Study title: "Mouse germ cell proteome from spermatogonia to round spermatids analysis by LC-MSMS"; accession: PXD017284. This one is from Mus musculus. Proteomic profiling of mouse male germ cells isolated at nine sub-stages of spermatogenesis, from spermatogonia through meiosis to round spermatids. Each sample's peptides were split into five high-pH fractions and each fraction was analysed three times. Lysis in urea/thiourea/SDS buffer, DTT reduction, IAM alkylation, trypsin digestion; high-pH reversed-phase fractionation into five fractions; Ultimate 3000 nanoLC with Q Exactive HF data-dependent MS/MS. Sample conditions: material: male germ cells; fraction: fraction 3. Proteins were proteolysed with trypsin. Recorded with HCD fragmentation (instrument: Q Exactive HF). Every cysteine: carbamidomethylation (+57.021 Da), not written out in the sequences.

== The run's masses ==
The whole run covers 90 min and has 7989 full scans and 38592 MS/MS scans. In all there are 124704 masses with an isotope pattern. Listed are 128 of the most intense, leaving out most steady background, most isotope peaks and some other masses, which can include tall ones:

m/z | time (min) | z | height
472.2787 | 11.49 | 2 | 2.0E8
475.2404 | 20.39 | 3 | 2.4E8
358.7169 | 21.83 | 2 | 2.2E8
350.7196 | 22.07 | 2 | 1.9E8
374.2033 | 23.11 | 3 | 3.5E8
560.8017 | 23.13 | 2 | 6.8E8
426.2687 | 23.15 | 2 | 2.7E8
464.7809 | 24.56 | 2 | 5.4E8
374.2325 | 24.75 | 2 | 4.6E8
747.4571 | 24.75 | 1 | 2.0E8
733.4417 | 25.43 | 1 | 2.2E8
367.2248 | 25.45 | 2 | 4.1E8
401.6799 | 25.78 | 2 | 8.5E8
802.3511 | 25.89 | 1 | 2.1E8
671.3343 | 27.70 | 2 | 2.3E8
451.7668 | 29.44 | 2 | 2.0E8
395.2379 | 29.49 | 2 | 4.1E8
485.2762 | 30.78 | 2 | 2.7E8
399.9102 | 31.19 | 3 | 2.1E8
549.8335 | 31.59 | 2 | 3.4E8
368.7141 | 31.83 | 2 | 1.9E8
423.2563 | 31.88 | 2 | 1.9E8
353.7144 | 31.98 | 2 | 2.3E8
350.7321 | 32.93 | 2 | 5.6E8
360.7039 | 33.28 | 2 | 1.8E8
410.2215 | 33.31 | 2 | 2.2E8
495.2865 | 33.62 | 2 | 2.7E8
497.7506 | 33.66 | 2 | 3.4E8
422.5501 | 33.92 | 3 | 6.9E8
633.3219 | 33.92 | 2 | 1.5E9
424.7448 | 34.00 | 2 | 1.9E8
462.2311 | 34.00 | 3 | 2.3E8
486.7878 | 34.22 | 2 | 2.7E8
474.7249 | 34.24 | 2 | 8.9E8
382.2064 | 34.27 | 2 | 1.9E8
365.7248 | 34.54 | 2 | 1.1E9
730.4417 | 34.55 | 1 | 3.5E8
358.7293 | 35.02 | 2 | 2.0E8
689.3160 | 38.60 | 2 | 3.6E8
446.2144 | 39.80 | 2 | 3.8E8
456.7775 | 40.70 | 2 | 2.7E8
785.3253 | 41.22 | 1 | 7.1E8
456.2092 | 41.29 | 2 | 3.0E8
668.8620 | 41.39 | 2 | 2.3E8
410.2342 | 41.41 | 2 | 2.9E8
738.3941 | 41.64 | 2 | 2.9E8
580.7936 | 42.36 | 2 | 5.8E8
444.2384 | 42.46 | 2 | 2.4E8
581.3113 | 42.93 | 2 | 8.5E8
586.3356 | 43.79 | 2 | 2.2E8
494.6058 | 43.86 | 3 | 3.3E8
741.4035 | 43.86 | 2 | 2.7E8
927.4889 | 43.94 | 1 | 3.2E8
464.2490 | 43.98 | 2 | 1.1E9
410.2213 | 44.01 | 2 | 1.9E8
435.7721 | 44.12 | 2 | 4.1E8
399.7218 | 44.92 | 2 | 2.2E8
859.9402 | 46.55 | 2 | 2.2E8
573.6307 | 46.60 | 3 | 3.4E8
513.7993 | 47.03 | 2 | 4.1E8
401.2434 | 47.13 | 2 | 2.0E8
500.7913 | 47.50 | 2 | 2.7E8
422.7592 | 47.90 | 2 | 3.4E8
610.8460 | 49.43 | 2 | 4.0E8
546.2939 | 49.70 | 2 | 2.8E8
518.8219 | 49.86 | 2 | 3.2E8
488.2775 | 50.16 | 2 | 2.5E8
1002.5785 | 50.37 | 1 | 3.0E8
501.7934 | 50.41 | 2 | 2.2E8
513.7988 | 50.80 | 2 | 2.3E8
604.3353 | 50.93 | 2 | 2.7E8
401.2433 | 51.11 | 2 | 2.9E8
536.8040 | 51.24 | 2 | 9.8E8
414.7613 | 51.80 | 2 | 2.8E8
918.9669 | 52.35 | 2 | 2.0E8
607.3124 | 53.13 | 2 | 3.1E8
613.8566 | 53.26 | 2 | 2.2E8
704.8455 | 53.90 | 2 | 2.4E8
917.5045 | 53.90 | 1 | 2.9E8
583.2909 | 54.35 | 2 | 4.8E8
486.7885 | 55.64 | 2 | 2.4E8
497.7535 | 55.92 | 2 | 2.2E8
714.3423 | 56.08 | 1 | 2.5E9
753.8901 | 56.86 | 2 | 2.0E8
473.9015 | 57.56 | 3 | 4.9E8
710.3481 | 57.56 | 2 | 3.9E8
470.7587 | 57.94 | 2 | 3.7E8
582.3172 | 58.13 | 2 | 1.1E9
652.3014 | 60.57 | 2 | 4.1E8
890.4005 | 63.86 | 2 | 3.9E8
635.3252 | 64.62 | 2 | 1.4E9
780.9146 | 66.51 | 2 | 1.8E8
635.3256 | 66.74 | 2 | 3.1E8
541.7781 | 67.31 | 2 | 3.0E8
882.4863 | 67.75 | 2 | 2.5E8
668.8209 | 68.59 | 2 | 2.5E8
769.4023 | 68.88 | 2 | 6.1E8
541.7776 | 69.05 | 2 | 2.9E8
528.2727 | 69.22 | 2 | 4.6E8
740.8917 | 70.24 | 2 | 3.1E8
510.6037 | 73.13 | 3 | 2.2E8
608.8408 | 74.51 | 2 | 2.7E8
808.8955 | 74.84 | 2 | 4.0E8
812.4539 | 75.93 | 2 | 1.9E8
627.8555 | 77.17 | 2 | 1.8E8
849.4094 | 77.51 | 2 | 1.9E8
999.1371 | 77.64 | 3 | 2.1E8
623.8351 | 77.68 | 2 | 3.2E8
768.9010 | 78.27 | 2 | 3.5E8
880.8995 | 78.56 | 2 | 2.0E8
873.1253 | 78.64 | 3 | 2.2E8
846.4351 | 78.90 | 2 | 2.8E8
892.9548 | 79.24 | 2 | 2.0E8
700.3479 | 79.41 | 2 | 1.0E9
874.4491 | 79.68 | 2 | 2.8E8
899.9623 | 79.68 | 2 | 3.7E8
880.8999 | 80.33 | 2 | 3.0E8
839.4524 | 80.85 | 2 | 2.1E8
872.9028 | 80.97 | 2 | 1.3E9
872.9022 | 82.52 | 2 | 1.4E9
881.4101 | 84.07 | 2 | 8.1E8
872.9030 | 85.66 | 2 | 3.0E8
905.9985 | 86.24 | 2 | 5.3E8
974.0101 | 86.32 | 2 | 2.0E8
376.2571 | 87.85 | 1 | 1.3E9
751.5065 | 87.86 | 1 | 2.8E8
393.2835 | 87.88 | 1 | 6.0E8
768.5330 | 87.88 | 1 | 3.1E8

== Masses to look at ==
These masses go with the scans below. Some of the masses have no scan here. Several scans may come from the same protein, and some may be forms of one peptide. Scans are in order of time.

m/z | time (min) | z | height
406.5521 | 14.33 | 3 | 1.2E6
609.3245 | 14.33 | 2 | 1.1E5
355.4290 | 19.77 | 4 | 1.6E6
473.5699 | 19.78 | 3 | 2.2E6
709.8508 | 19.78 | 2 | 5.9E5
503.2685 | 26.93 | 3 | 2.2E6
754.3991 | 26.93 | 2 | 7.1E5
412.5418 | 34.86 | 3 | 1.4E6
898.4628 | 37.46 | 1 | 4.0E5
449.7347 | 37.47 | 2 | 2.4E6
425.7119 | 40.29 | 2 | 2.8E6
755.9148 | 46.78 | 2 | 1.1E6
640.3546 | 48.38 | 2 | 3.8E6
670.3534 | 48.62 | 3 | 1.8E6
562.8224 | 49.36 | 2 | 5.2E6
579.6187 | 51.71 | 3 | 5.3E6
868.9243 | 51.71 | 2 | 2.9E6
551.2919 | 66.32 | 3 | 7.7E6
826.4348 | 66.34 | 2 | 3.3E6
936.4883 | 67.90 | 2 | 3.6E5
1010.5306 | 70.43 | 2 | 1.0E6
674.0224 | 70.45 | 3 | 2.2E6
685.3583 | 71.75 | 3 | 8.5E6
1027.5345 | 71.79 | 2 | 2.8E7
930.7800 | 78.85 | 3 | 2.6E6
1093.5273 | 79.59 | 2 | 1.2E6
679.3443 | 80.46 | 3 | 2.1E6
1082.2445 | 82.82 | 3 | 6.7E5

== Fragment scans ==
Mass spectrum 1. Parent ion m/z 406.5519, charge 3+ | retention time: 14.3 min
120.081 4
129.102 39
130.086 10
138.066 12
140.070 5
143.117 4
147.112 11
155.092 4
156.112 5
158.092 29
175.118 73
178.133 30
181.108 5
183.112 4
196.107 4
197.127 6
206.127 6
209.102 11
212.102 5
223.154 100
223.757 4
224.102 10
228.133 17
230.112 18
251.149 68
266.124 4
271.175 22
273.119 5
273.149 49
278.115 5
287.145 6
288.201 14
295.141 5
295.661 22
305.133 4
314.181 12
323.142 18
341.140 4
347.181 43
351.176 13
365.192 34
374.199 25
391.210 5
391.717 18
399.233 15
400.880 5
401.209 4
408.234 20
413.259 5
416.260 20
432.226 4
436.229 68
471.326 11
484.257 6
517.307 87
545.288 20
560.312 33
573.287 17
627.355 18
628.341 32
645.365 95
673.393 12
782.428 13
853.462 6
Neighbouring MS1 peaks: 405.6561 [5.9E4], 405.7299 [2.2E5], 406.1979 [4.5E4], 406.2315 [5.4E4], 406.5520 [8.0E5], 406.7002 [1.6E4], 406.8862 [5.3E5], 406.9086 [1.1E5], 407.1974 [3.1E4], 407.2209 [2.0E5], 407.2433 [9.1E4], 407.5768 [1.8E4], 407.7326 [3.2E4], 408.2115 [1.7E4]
Peaks accounted for: 175.118 y1 | 288.201 y2 | 416.260 y3 | 517.307 y4 | 645.365 y5 | 782.428 y6 | 391.717 y6²⁺ | 853.462 y7 | 484.257 y8²⁺ | 251.149 b2 | 365.192 b3 | 436.229 b4 | 573.287 b5 | 287.145 b5²⁺ | 351.176 b6²⁺ | 158.092 y1-NH3 | 271.175 y2-NH3 | 399.233 y3-NH3 | 627.355 y5-H2O | 628.341 y5-NH3 | 314.181 y5-H2O²⁺ | 347.181 b3-H2O | 223.154 a2 | 408.234 a4 | 545.288 a5 | 400.880 precursor-NH3³⁺ | 181.108 AH-CO internal | 209.102 AH internal | 212.102 QT-H2O internal | 228.133 LN internal | 230.112 QT internal | 266.124 HQ internal
Possible sequences:
1. HLNAHQTQLR [almost certain]

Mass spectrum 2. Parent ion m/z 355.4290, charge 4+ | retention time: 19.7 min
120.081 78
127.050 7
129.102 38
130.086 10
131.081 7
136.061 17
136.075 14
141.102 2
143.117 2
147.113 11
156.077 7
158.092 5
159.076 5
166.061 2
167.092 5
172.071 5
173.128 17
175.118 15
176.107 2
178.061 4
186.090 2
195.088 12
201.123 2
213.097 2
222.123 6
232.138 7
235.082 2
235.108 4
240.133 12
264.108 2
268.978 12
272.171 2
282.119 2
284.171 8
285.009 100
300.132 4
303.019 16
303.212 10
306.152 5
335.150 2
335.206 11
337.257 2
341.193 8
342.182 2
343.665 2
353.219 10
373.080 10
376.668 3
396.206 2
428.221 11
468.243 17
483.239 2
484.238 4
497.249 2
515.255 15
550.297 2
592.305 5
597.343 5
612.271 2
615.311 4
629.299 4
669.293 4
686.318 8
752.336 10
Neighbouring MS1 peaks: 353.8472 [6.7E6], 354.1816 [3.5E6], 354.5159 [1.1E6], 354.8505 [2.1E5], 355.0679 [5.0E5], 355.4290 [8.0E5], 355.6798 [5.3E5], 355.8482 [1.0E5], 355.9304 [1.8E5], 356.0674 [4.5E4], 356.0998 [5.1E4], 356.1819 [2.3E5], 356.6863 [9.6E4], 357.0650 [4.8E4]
Peaks accounted for: 147.113 y1 | 284.171 y2 | 341.193 y3 | 428.221 y4 | 515.255 y5 | 629.299 y6 | 686.318 y7 | 343.665 y7²⁺ | 129.102 y1-H2O | 130.086 y1-NH3 | 497.249 y5-H2O | 612.271 y6-NH3 | 669.293 y7-NH3 | 335.150 y7-NH3²⁺ | 240.133 b2-NH3 | 120.081 b2-H2O²⁺ | 353.219 b3-NH3 | 468.243 b4-NH3 | 615.311 b5-NH3 | 264.108 SGH-H2O internal | 282.119 SGH internal
Possible sequences:
1. QKLDFTGNSSGHK [almost certain]

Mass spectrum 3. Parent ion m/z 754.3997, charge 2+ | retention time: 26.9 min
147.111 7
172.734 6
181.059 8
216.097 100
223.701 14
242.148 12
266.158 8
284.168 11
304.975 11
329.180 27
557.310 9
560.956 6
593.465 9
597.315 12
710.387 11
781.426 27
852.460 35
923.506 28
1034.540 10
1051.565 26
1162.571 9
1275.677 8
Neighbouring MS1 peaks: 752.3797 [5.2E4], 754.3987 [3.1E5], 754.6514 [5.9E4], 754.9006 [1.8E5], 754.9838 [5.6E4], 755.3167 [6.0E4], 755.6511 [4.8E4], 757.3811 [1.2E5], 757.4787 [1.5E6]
Peaks accounted for: 147.111 y1 | 284.168 y2 | 597.315 y5 | 710.387 y6 | 781.426 y7 | 852.460 y8 | 923.506 y9 | 1051.565 y10 | 216.097 b2 | 329.180 b3 | 266.158 y2-H2O | 1034.540 y10-NH3 | 1162.571 y11-NH3 | 1275.677 y12-NH3 | 242.148 QL internal
Possible sequences:
1. SQLQQAAALNAQHK [almost certain]

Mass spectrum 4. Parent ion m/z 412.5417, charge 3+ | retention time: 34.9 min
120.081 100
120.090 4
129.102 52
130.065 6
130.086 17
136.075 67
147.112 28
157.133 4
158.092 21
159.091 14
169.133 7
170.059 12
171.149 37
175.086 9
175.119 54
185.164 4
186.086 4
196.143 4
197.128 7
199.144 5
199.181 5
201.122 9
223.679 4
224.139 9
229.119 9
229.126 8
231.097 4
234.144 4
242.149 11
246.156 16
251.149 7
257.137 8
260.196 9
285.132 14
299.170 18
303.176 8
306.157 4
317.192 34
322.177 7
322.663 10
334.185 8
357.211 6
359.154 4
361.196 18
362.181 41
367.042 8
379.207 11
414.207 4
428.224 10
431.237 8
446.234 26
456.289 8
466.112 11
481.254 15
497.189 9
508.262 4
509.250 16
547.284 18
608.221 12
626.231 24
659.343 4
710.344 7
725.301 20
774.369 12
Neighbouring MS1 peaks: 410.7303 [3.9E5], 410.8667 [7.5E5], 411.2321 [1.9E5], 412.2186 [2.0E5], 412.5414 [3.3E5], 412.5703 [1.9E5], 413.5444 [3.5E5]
Peaks accounted for: 175.119 y1 | 246.156 y2 | 317.192 y3 | 446.234 y4 | 547.284 y5 | 710.344 y6 | 242.149 b2 | 379.207 b3 | 158.092 y1-NH3 | 229.126 y2-NH3 | 428.224 y4-H2O | 224.139 b2-H2O | 361.196 b3-H2O | 362.181 b3-NH3 | 508.262 b4-H2O | 509.250 b4-NH3 | 231.097 TE internal | 251.149 LH internal | 257.137 HF-CO internal | 285.132 HF internal | 120.081 F immonium | 136.075 Y immonium
Possible sequences:
1. QLHFYTEAAR [almost certain]

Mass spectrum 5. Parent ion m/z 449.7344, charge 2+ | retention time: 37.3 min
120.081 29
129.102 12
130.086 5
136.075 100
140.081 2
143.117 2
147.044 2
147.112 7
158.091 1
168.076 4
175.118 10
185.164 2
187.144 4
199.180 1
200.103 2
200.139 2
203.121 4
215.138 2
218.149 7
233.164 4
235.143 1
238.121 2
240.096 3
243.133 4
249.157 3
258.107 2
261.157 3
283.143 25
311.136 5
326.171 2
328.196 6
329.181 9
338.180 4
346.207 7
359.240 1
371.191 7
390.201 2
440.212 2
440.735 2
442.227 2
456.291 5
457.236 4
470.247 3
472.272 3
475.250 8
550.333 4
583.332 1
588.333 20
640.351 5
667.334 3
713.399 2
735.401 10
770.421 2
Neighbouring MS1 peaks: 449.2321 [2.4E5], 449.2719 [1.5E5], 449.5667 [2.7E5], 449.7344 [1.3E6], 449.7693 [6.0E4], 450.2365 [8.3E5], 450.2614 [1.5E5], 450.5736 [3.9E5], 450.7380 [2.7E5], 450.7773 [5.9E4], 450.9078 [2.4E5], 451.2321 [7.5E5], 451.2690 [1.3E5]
Peaks accounted for: 147.112 y1 | 218.149 y2 | 346.207 y3 | 475.250 y4 | 588.333 y5 | 735.401 y6 | 311.136 b2 | 129.102 y1-H2O | 130.086 y1-NH3 | 200.139 y2-H2O | 328.196 y3-H2O | 329.181 y3-NH3 | 457.236 y4-H2O | 283.143 a2 | 440.735 precursor-H2O²⁺ | 200.103 QA internal | 215.138 LE-CO internal | 233.164 FL-CO internal | 240.096 EQ-H2O internal | 243.133 LE internal | 258.107 EQ internal | 261.157 FL internal | 371.191 LEQ internal | 390.201 FLE internal | 442.227 LEQA internal | 120.081 F immonium | 136.075 Y immonium
Possible sequences:
1. YFLEQAK [almost certain]

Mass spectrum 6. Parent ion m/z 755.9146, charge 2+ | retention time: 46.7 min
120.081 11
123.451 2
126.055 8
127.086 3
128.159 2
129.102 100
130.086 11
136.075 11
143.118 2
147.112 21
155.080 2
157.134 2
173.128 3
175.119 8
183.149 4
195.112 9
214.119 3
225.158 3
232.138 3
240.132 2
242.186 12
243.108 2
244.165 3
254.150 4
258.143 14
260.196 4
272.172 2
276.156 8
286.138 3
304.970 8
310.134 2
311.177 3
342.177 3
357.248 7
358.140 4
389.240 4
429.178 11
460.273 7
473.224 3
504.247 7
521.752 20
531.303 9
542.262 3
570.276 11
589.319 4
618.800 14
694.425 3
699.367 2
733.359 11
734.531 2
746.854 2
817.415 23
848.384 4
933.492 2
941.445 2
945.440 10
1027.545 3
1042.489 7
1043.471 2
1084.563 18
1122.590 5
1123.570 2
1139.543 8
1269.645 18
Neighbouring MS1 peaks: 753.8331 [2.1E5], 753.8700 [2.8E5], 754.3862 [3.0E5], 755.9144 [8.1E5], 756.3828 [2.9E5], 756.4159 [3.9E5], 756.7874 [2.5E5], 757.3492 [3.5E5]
Peaks accounted for: 147.112 y1 | 276.156 y2 | 389.240 y3 | 460.273 y4 | 589.319 y5 | 817.415 y7 | 1027.545 y9 | 1084.563 y10 | 1269.645 y12 | 699.367 y13²⁺ | 242.186 b2 | 694.425 b7 | 1122.590 b11 | 129.102 y1-H2O | 130.086 y1-NH3 | 258.143 y2-H2O | 225.158 b2-NH3 | 243.108 GQG internal | 358.140 PME internal | 429.178 PMEA internal | 542.262 PMEAI internal
Possible sequences:
1. LKGQGPLPMEAIEK [almost certain]

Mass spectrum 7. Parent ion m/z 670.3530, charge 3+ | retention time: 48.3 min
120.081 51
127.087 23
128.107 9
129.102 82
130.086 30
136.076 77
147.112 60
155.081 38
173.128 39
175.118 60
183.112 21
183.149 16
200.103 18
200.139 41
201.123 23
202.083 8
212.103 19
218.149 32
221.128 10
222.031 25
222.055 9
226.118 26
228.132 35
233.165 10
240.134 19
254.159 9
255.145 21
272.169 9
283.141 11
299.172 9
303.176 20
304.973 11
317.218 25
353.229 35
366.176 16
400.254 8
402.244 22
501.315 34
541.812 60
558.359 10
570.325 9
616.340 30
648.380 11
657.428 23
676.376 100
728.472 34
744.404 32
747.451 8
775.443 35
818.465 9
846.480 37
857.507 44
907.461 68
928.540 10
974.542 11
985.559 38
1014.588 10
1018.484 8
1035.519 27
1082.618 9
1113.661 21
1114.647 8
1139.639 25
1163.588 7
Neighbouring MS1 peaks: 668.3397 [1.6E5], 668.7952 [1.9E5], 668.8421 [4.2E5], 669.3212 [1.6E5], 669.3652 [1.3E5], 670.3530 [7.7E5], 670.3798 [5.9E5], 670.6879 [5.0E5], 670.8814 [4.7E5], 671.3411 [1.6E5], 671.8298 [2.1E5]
Peaks accounted for: 175.118 y1 | 303.176 y2 | 402.244 y3 | 501.315 y4 | 616.340 y5 | 744.404 y6 | 907.461 y7 | 1035.519 y8 | 1163.588 y9 | 254.159 b2 | 353.229 b3 | 676.376 b6 | 775.443 b7 | 846.480 b8 | 974.542 b9 | 1018.484 y8-NH3 | 648.380 a6 | 747.451 a7 | 299.172 VAQ internal | 136.076 Y immonium
Possible sequences:
1. RPVPPEVAQQYQDVVQR [almost certain]

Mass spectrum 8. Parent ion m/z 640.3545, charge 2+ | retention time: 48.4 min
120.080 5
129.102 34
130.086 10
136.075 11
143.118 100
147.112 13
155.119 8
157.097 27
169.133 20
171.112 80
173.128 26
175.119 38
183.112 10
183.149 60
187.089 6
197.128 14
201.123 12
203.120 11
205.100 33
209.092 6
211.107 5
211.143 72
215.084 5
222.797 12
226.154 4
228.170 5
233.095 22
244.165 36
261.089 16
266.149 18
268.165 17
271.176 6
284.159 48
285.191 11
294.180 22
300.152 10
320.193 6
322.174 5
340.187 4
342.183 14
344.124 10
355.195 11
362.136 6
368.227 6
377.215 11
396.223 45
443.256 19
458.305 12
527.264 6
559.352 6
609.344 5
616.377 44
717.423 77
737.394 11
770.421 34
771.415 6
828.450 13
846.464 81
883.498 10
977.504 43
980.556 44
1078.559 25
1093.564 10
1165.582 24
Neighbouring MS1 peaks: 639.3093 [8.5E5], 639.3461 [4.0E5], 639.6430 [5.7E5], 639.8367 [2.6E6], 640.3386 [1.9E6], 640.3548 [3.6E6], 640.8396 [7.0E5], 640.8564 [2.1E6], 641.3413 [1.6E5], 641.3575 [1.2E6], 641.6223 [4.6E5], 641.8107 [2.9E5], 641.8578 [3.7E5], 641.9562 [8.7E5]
Peaks accounted for: 147.112 y1 | 244.165 y2 | 443.256 y4 | 320.193 y6²⁺ | 770.421 y7 | 883.498 y8 | 980.556 y9 | 171.112 b2 | 300.152 b3 | 129.102 y1-H2O | 130.086 y1-NH3 | 226.154 y2-H2O | 355.195 y3-NH3 | 143.118 a2 | 268.165 PVA internal | 322.174 EPL-H2O internal | 340.187 EPL internal | 342.183 PLM internal | 396.223 PVAQ internal | 609.344 PLMPVA internal
Possible sequences:
1. AVEPLMPVAQPK [almost certain]

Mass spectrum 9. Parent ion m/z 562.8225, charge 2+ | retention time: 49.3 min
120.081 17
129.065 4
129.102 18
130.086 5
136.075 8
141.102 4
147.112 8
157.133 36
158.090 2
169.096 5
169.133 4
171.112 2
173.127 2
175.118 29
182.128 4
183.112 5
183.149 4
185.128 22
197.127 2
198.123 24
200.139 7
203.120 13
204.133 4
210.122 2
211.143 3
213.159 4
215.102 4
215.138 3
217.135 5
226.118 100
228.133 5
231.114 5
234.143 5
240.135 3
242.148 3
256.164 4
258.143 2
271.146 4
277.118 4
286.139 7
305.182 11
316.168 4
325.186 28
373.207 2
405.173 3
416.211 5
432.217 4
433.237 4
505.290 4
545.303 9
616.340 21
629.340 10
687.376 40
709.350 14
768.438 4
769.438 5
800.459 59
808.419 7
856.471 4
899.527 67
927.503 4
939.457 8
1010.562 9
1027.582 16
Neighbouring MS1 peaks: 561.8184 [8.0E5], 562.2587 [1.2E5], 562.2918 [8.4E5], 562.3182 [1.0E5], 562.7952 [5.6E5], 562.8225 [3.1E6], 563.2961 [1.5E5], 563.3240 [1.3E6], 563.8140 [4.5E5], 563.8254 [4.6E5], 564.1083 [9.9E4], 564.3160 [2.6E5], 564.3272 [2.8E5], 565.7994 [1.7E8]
Peaks accounted for: 175.118 y1 | 432.217 y3 | 545.303 y4 | 616.340 y5 | 687.376 y6 | 800.459 y7 | 899.527 y8 | 1027.582 y9 | 226.118 b2 | 325.186 b3 | 158.090 y1-NH3 | 1010.562 y9-NH3 | 505.290 y9-H2O²⁺ | 198.123 a2 | 157.133 LA-CO internal | 185.128 LA internal | 200.139 QV-CO internal | 213.159 VL internal | 228.133 QV internal | 242.148 LQ internal | 256.164 LAA internal
Possible sequences:
1. PQVLAALQER [almost certain]

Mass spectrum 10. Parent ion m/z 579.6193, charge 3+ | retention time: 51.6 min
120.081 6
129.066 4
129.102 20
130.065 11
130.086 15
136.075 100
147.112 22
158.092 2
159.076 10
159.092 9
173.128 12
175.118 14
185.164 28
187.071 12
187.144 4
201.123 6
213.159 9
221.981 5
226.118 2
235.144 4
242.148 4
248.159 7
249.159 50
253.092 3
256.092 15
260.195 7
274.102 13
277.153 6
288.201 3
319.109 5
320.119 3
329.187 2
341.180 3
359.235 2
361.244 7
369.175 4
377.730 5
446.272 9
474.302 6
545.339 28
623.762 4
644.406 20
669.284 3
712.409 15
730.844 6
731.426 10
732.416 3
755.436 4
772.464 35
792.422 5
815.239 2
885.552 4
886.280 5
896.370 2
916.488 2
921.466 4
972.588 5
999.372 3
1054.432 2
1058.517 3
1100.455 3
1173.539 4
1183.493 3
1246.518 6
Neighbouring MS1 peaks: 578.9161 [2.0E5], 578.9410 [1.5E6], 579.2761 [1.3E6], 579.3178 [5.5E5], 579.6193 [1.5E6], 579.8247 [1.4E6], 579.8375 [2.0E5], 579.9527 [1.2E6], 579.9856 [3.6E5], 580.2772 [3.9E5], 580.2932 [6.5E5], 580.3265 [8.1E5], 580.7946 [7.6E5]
Peaks accounted for: 147.112 y1 | 260.195 y2 | 361.244 y3 | 792.422 y7 | 921.466 y8 | 1058.517 y9 | 1173.539 y10 | 730.844 y13²⁺ | 277.153 b2 | 129.102 y1-H2O | 130.086 y1-NH3 | 249.159 a2 | 256.092 EGS-H2O internal | 274.102 EGS internal | 136.075 Y immonium | 159.092 W immonium
Possible sequences:
1. LYSSIDHEGSTWTIK [almost certain]

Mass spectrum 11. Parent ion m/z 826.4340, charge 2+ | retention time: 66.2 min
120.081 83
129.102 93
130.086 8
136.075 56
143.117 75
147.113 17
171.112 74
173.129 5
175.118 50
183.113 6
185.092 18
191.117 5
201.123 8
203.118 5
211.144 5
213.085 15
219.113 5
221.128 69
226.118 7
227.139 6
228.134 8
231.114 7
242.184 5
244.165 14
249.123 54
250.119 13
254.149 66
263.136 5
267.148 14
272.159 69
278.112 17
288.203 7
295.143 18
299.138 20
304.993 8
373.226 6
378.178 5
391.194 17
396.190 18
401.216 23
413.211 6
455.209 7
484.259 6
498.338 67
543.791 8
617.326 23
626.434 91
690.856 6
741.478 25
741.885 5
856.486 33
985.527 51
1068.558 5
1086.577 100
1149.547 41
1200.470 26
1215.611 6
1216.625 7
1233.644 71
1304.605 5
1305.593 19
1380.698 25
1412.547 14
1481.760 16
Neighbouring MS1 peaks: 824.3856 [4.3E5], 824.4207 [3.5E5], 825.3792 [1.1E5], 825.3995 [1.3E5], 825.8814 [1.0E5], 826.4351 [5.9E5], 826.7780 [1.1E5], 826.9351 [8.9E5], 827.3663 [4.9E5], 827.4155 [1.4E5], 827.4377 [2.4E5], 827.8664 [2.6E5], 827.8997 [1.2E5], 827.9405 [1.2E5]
Peaks accounted for: 175.118 y1 | 288.203 y2 | 498.338 y4 | 626.434 y5 | 856.486 y7 | 985.527 y8 | 1086.577 y9 | 543.791 y9²⁺ | 1233.644 y10 | 617.326 y10²⁺ | 690.856 y11²⁺ | 1481.760 y12 | 171.112 b2 | 272.159 b3 | 484.259 y8-H2O²⁺ | 1068.558 y9-H2O | 1216.625 y10-NH3 | 254.149 b3-H2O | 401.216 b4-H2O | 143.117 a2 | 244.165 a3 | 173.129 VT-CO internal | 183.113 VT-H2O internal | 201.123 VT internal | 211.144 PL internal | 221.128 TF-CO internal | 231.114 TF-H2O internal | 249.123 TF internal | 267.148 FF-CO internal | 295.143 FF internal | 378.178 TFF-H2O internal | 396.190 TFF internal | 120.081 F immonium
Possible sequences:
1. AVTFFTEDDKPLLR [almost certain]

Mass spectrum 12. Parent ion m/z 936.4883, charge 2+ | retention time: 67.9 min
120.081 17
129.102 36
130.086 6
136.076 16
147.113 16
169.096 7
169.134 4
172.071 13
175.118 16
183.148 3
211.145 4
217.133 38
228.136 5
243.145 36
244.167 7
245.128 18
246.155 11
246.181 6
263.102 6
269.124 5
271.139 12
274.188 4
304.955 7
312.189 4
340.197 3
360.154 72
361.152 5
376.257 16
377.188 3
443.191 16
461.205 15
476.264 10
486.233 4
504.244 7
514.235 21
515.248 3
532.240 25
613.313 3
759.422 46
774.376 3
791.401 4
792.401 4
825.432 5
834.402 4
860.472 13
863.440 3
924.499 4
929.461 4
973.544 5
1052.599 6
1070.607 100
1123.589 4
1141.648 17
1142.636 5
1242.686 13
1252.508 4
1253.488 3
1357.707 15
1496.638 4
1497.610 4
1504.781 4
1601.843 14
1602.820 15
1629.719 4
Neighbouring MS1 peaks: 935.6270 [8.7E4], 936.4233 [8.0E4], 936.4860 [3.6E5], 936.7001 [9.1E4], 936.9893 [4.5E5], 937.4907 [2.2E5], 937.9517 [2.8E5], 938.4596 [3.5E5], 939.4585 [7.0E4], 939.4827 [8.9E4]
Peaks accounted for: 147.113 y1 | 246.181 y2 | 476.264 y4 | 759.422 y7 | 860.472 y8 | 973.544 y9 | 1070.607 y10 | 1141.648 y11 | 1242.686 y12 | 1357.707 y13 | 1504.781 y14 | 1601.843 y15 | 172.071 b3 | 271.139 b4 | 129.102 y1-H2O | 130.086 y1-NH3 | 1052.599 y10-H2O | 243.145 a4 | 312.189 PLT internal | 360.154 PFD internal | 461.205 PFDT internal | 532.240 PFDTA internal | 613.313 PSVTEV internal | 120.081 F immonium
Possible sequences:
1. GGGVPFDTAPLTPSVTEVK [almost certain]

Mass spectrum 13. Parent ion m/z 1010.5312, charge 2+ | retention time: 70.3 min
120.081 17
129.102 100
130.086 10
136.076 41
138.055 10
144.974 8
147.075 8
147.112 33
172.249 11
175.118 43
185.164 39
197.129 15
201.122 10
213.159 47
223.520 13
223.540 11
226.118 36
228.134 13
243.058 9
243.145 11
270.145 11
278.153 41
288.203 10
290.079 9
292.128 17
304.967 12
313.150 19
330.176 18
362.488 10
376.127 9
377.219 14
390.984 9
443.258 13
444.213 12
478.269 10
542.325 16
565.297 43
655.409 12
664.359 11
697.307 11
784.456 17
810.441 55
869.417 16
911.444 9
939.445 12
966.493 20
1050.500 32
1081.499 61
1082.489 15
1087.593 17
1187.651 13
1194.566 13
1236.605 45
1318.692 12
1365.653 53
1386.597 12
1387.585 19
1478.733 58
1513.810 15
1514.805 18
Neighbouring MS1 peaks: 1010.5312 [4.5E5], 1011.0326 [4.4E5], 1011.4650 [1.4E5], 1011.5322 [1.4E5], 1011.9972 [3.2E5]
Peaks accounted for: 147.112 y1 | 278.153 y2 | 377.219 y3 | 478.269 y4 | 565.297 y5 | 664.359 y6 | 1050.500 y9 | 1236.605 y11 | 1365.653 y12 | 1478.733 y13 | 213.159 b2 | 542.325 b5 | 655.409 b6 | 784.456 b7 | 129.102 y1-H2O | 130.086 y1-NH3 | 185.164 a2 | 330.176 SNK internal | 443.258 SNKL internal
Possible sequences:
1. IVSNKLESVEEQVSTVMK [almost certain]

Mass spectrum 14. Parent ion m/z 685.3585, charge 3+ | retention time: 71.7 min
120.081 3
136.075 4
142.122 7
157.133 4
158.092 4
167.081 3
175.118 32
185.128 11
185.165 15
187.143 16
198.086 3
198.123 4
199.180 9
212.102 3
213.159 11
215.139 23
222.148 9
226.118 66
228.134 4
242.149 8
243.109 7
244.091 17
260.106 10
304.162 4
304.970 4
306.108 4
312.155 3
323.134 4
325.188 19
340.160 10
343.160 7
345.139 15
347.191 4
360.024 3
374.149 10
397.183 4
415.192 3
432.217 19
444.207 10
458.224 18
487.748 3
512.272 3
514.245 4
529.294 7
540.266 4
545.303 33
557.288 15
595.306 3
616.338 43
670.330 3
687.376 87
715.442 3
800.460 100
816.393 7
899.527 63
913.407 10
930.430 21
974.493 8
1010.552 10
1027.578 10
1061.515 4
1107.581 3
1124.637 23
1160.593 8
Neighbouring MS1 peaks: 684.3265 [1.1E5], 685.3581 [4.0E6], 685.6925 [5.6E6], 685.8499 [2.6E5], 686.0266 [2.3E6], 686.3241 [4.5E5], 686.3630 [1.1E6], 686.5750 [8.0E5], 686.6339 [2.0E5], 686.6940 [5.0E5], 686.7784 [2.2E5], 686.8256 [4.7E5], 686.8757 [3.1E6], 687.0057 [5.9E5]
Relative to scan 9, this peptide measures about 929.42 Da heavier. The peaks in common include scan 9's y1, y3, y4, y5, y6, y7, y8 and y9.
Peaks accounted for: 175.118 y1 | 304.162 y2 | 432.217 y3 | 545.303 y4 | 616.338 y5 | 687.376 y6 | 800.460 y7 | 899.527 y8 | 1027.578 y9 | 1124.637 y10 | 215.139 b2 | 458.224 b4 | 557.288 b5 | 816.393 b7 | 930.430 b8 | 158.092 y1-NH3 | 415.192 y3-NH3 | 1010.552 y9-NH3 | 312.155 b3-H2O | 540.266 b5-NH3 | 913.407 b8-NH3 | 187.143 a2 | 529.294 a5 | 157.133 LA-CO internal | 185.128 LA internal | 185.165 VL-CO internal | 198.123 PQ-CO internal | 212.102 NP internal | 213.159 VL internal | 226.118 PQ internal | 228.134 QV internal | 242.149 LQ internal | 243.109 QN internal | 244.091 DQ internal | 260.106 MQ internal | 325.188 PQV internal | 340.160 QNP internal | 343.160 DQV internal | 345.139 TDQ internal | 374.149 MQN internal | 444.207 TDQV internal
Possible sequences:
1. LTDQVMQNPQVLAALQER [almost certain]

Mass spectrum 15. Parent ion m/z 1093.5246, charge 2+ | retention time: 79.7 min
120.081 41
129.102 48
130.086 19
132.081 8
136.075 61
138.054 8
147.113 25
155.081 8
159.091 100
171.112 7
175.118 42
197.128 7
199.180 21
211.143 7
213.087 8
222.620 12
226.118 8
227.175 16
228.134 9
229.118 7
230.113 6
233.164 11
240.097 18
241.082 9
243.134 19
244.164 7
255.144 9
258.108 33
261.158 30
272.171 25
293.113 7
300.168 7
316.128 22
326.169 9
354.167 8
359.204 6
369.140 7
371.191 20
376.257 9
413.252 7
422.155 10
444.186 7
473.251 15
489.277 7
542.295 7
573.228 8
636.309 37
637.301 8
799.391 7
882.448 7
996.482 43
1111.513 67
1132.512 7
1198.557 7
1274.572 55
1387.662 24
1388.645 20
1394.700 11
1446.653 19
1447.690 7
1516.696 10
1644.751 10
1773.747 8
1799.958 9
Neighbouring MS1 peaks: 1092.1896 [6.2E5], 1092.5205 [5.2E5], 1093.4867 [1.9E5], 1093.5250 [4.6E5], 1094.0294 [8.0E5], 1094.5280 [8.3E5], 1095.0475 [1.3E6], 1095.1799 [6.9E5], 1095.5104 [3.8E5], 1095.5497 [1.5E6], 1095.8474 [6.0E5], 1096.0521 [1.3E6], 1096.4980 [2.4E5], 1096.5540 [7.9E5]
Peaks accounted for: 175.118 y1 | 272.171 y2 | 359.204 y3 | 473.251 y4 | 636.309 y5 | 882.448 y7 | 996.482 y8 | 1111.513 y9 | 1274.572 y10 | 1387.662 y11 | 1516.696 y12 | 1644.751 y13 | 227.175 b2 | 413.252 b3 | 542.295 b4 | 799.391 b6 | 255.144 y2-NH3 | 199.180 a2 | 230.113 EQ-CO internal | 240.097 EQ-H2O internal | 243.134 EL internal | 258.108 EQ internal | 300.168 LW internal | 316.128 WE internal | 371.191 QEL internal | 444.186 WEQ internal | 573.228 WEQE internal | 120.081 F immonium | 136.075 Y immonium | 159.091 W immonium
Possible sequences:
1. LLWEQELYN[Deamidated]NFVYNSPR [almost certain]

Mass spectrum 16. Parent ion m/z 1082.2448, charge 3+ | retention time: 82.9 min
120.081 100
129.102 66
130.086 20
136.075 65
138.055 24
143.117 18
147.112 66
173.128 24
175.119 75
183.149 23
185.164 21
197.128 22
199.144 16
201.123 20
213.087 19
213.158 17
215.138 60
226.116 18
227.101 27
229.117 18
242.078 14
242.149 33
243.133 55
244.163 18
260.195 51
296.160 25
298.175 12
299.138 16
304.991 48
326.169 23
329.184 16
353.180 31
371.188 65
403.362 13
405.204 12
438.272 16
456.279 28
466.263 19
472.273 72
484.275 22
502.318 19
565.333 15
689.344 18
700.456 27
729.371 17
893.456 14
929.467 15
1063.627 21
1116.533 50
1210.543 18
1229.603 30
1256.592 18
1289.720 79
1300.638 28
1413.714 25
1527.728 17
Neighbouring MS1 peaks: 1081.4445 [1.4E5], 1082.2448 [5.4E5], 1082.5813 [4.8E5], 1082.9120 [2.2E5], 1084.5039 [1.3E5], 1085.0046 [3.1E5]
Peaks accounted for: 147.112 y1 | 260.195 y2 | 502.318 y4 | 700.456 y6 | 1063.627 y9 | 1289.720 y11 | 243.133 b2 | 371.188 b4 | 484.275 b5 | 129.102 y1-H2O | 130.086 y1-NH3 | 296.160 b3-H2O | 353.180 b4-H2O | 466.263 b5-H2O | 565.333 b6-H2O | 215.138 a2 | 456.279 a5 | 242.149 LAG internal | 689.344 PEYTVV internal | 136.075 Y immonium
Possible sequences:
1. ELAGIVGSLNSENKVDLTNPEYTVVVEIIK with an M+1 precursor [more likely than not]

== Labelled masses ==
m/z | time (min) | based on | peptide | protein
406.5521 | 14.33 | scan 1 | HLNAHQTQLR | Ercc5
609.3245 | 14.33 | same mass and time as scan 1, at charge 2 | HLNAHQTQLR | Ercc5
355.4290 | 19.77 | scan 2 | QKLDFTGNSSGHK | Mki67
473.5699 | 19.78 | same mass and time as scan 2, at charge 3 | QKLDFTGNSSGHK | Mki67
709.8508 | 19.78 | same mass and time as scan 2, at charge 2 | QKLDFTGNSSGHK | Mki67
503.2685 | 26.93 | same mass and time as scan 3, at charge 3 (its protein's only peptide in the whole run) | SQLQQAAALNAQHK | Ess2 (rests on one peptide)
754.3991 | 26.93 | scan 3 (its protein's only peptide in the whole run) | SQLQQAAALNAQHK | Ess2 (rests on one peptide)
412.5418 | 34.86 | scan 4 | QLHFYTEAAR | Cc2d1a
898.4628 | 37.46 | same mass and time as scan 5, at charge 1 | YFLEQAK | Ddx52
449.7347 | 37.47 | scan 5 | YFLEQAK | Ddx52
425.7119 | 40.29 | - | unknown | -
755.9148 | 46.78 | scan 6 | LKGQGPLPMEAIEK | Cc2d1a
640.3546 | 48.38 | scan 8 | AVEPLMPVAQPK | Cc2d1a
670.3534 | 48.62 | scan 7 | RPVPPEVAQQYQDVVQR | Cc2d1a
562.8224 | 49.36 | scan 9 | PQVLAALQER | Nap1l4
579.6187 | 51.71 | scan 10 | LYSSIDHEGSTWTIK | Nudcd1
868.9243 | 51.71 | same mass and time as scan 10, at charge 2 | LYSSIDHEGSTWTIK | Nudcd1
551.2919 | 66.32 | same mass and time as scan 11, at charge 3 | AVTFFTEDDKPLLR | Ddx52
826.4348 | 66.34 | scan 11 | AVTFFTEDDKPLLR | Ddx52
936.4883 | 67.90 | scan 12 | GGGVPFDTAPLTPSVTEVK | Ercc5
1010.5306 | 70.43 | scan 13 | IVSNKLESVEEQVSTVMK | Mki67
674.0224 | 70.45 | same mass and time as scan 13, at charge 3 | IVSNKLESVEEQVSTVMK | Mki67
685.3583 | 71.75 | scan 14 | LTDQVMQNPQVLAALQER | Nap1l4
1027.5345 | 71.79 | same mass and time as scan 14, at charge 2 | LTDQVMQNPQVLAALQER | Nap1l4
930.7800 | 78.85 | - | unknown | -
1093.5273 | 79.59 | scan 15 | LLWEQELYN[Deamidated]NFVYNSPR | Wasl
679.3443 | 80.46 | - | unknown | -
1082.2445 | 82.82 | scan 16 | ELAGIVGSLNSENKVDLTNPEYTVVVEIIK with an M+1 precursor (uncertain) | Thumpd1, if the peptide is right

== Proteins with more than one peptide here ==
- Scans 1 and 12: 2 peptides of DNA excision repair protein ERCC-5 (Ercc5, P35689). These scans cover residues 433-451 and 982-991 of its 1170 residues.
- Scans 2 and 13: 2 peptides of Proliferation marker protein Ki-67 (Mki67, E9PVX6). These scans cover residues 2008-2020 and 2991-3008 of its 3177 residues.
- Scans 4, 6, 7 and 8: 4 peptides of Coiled-coil and C2 domain-containing protein 1A (Cc2d1a, Q8K1A6). These scans cover residues 62-75, 116-127, 862-878 and 904-913 of its 943 residues.
- Scans 5 and 11: 2 peptides of Probable ATP-dependent RNA helicase DDX52 (Ddx52, Q8K301). These scans cover residues 513-526 and 573-579 of its 598 residues.
- Scans 9 and 14: 2 peptides of Nucleosome assembly protein 1-like 4 (Nap1l4, Q78ZA7). These scans cover residues 27-44 of its 375 residues.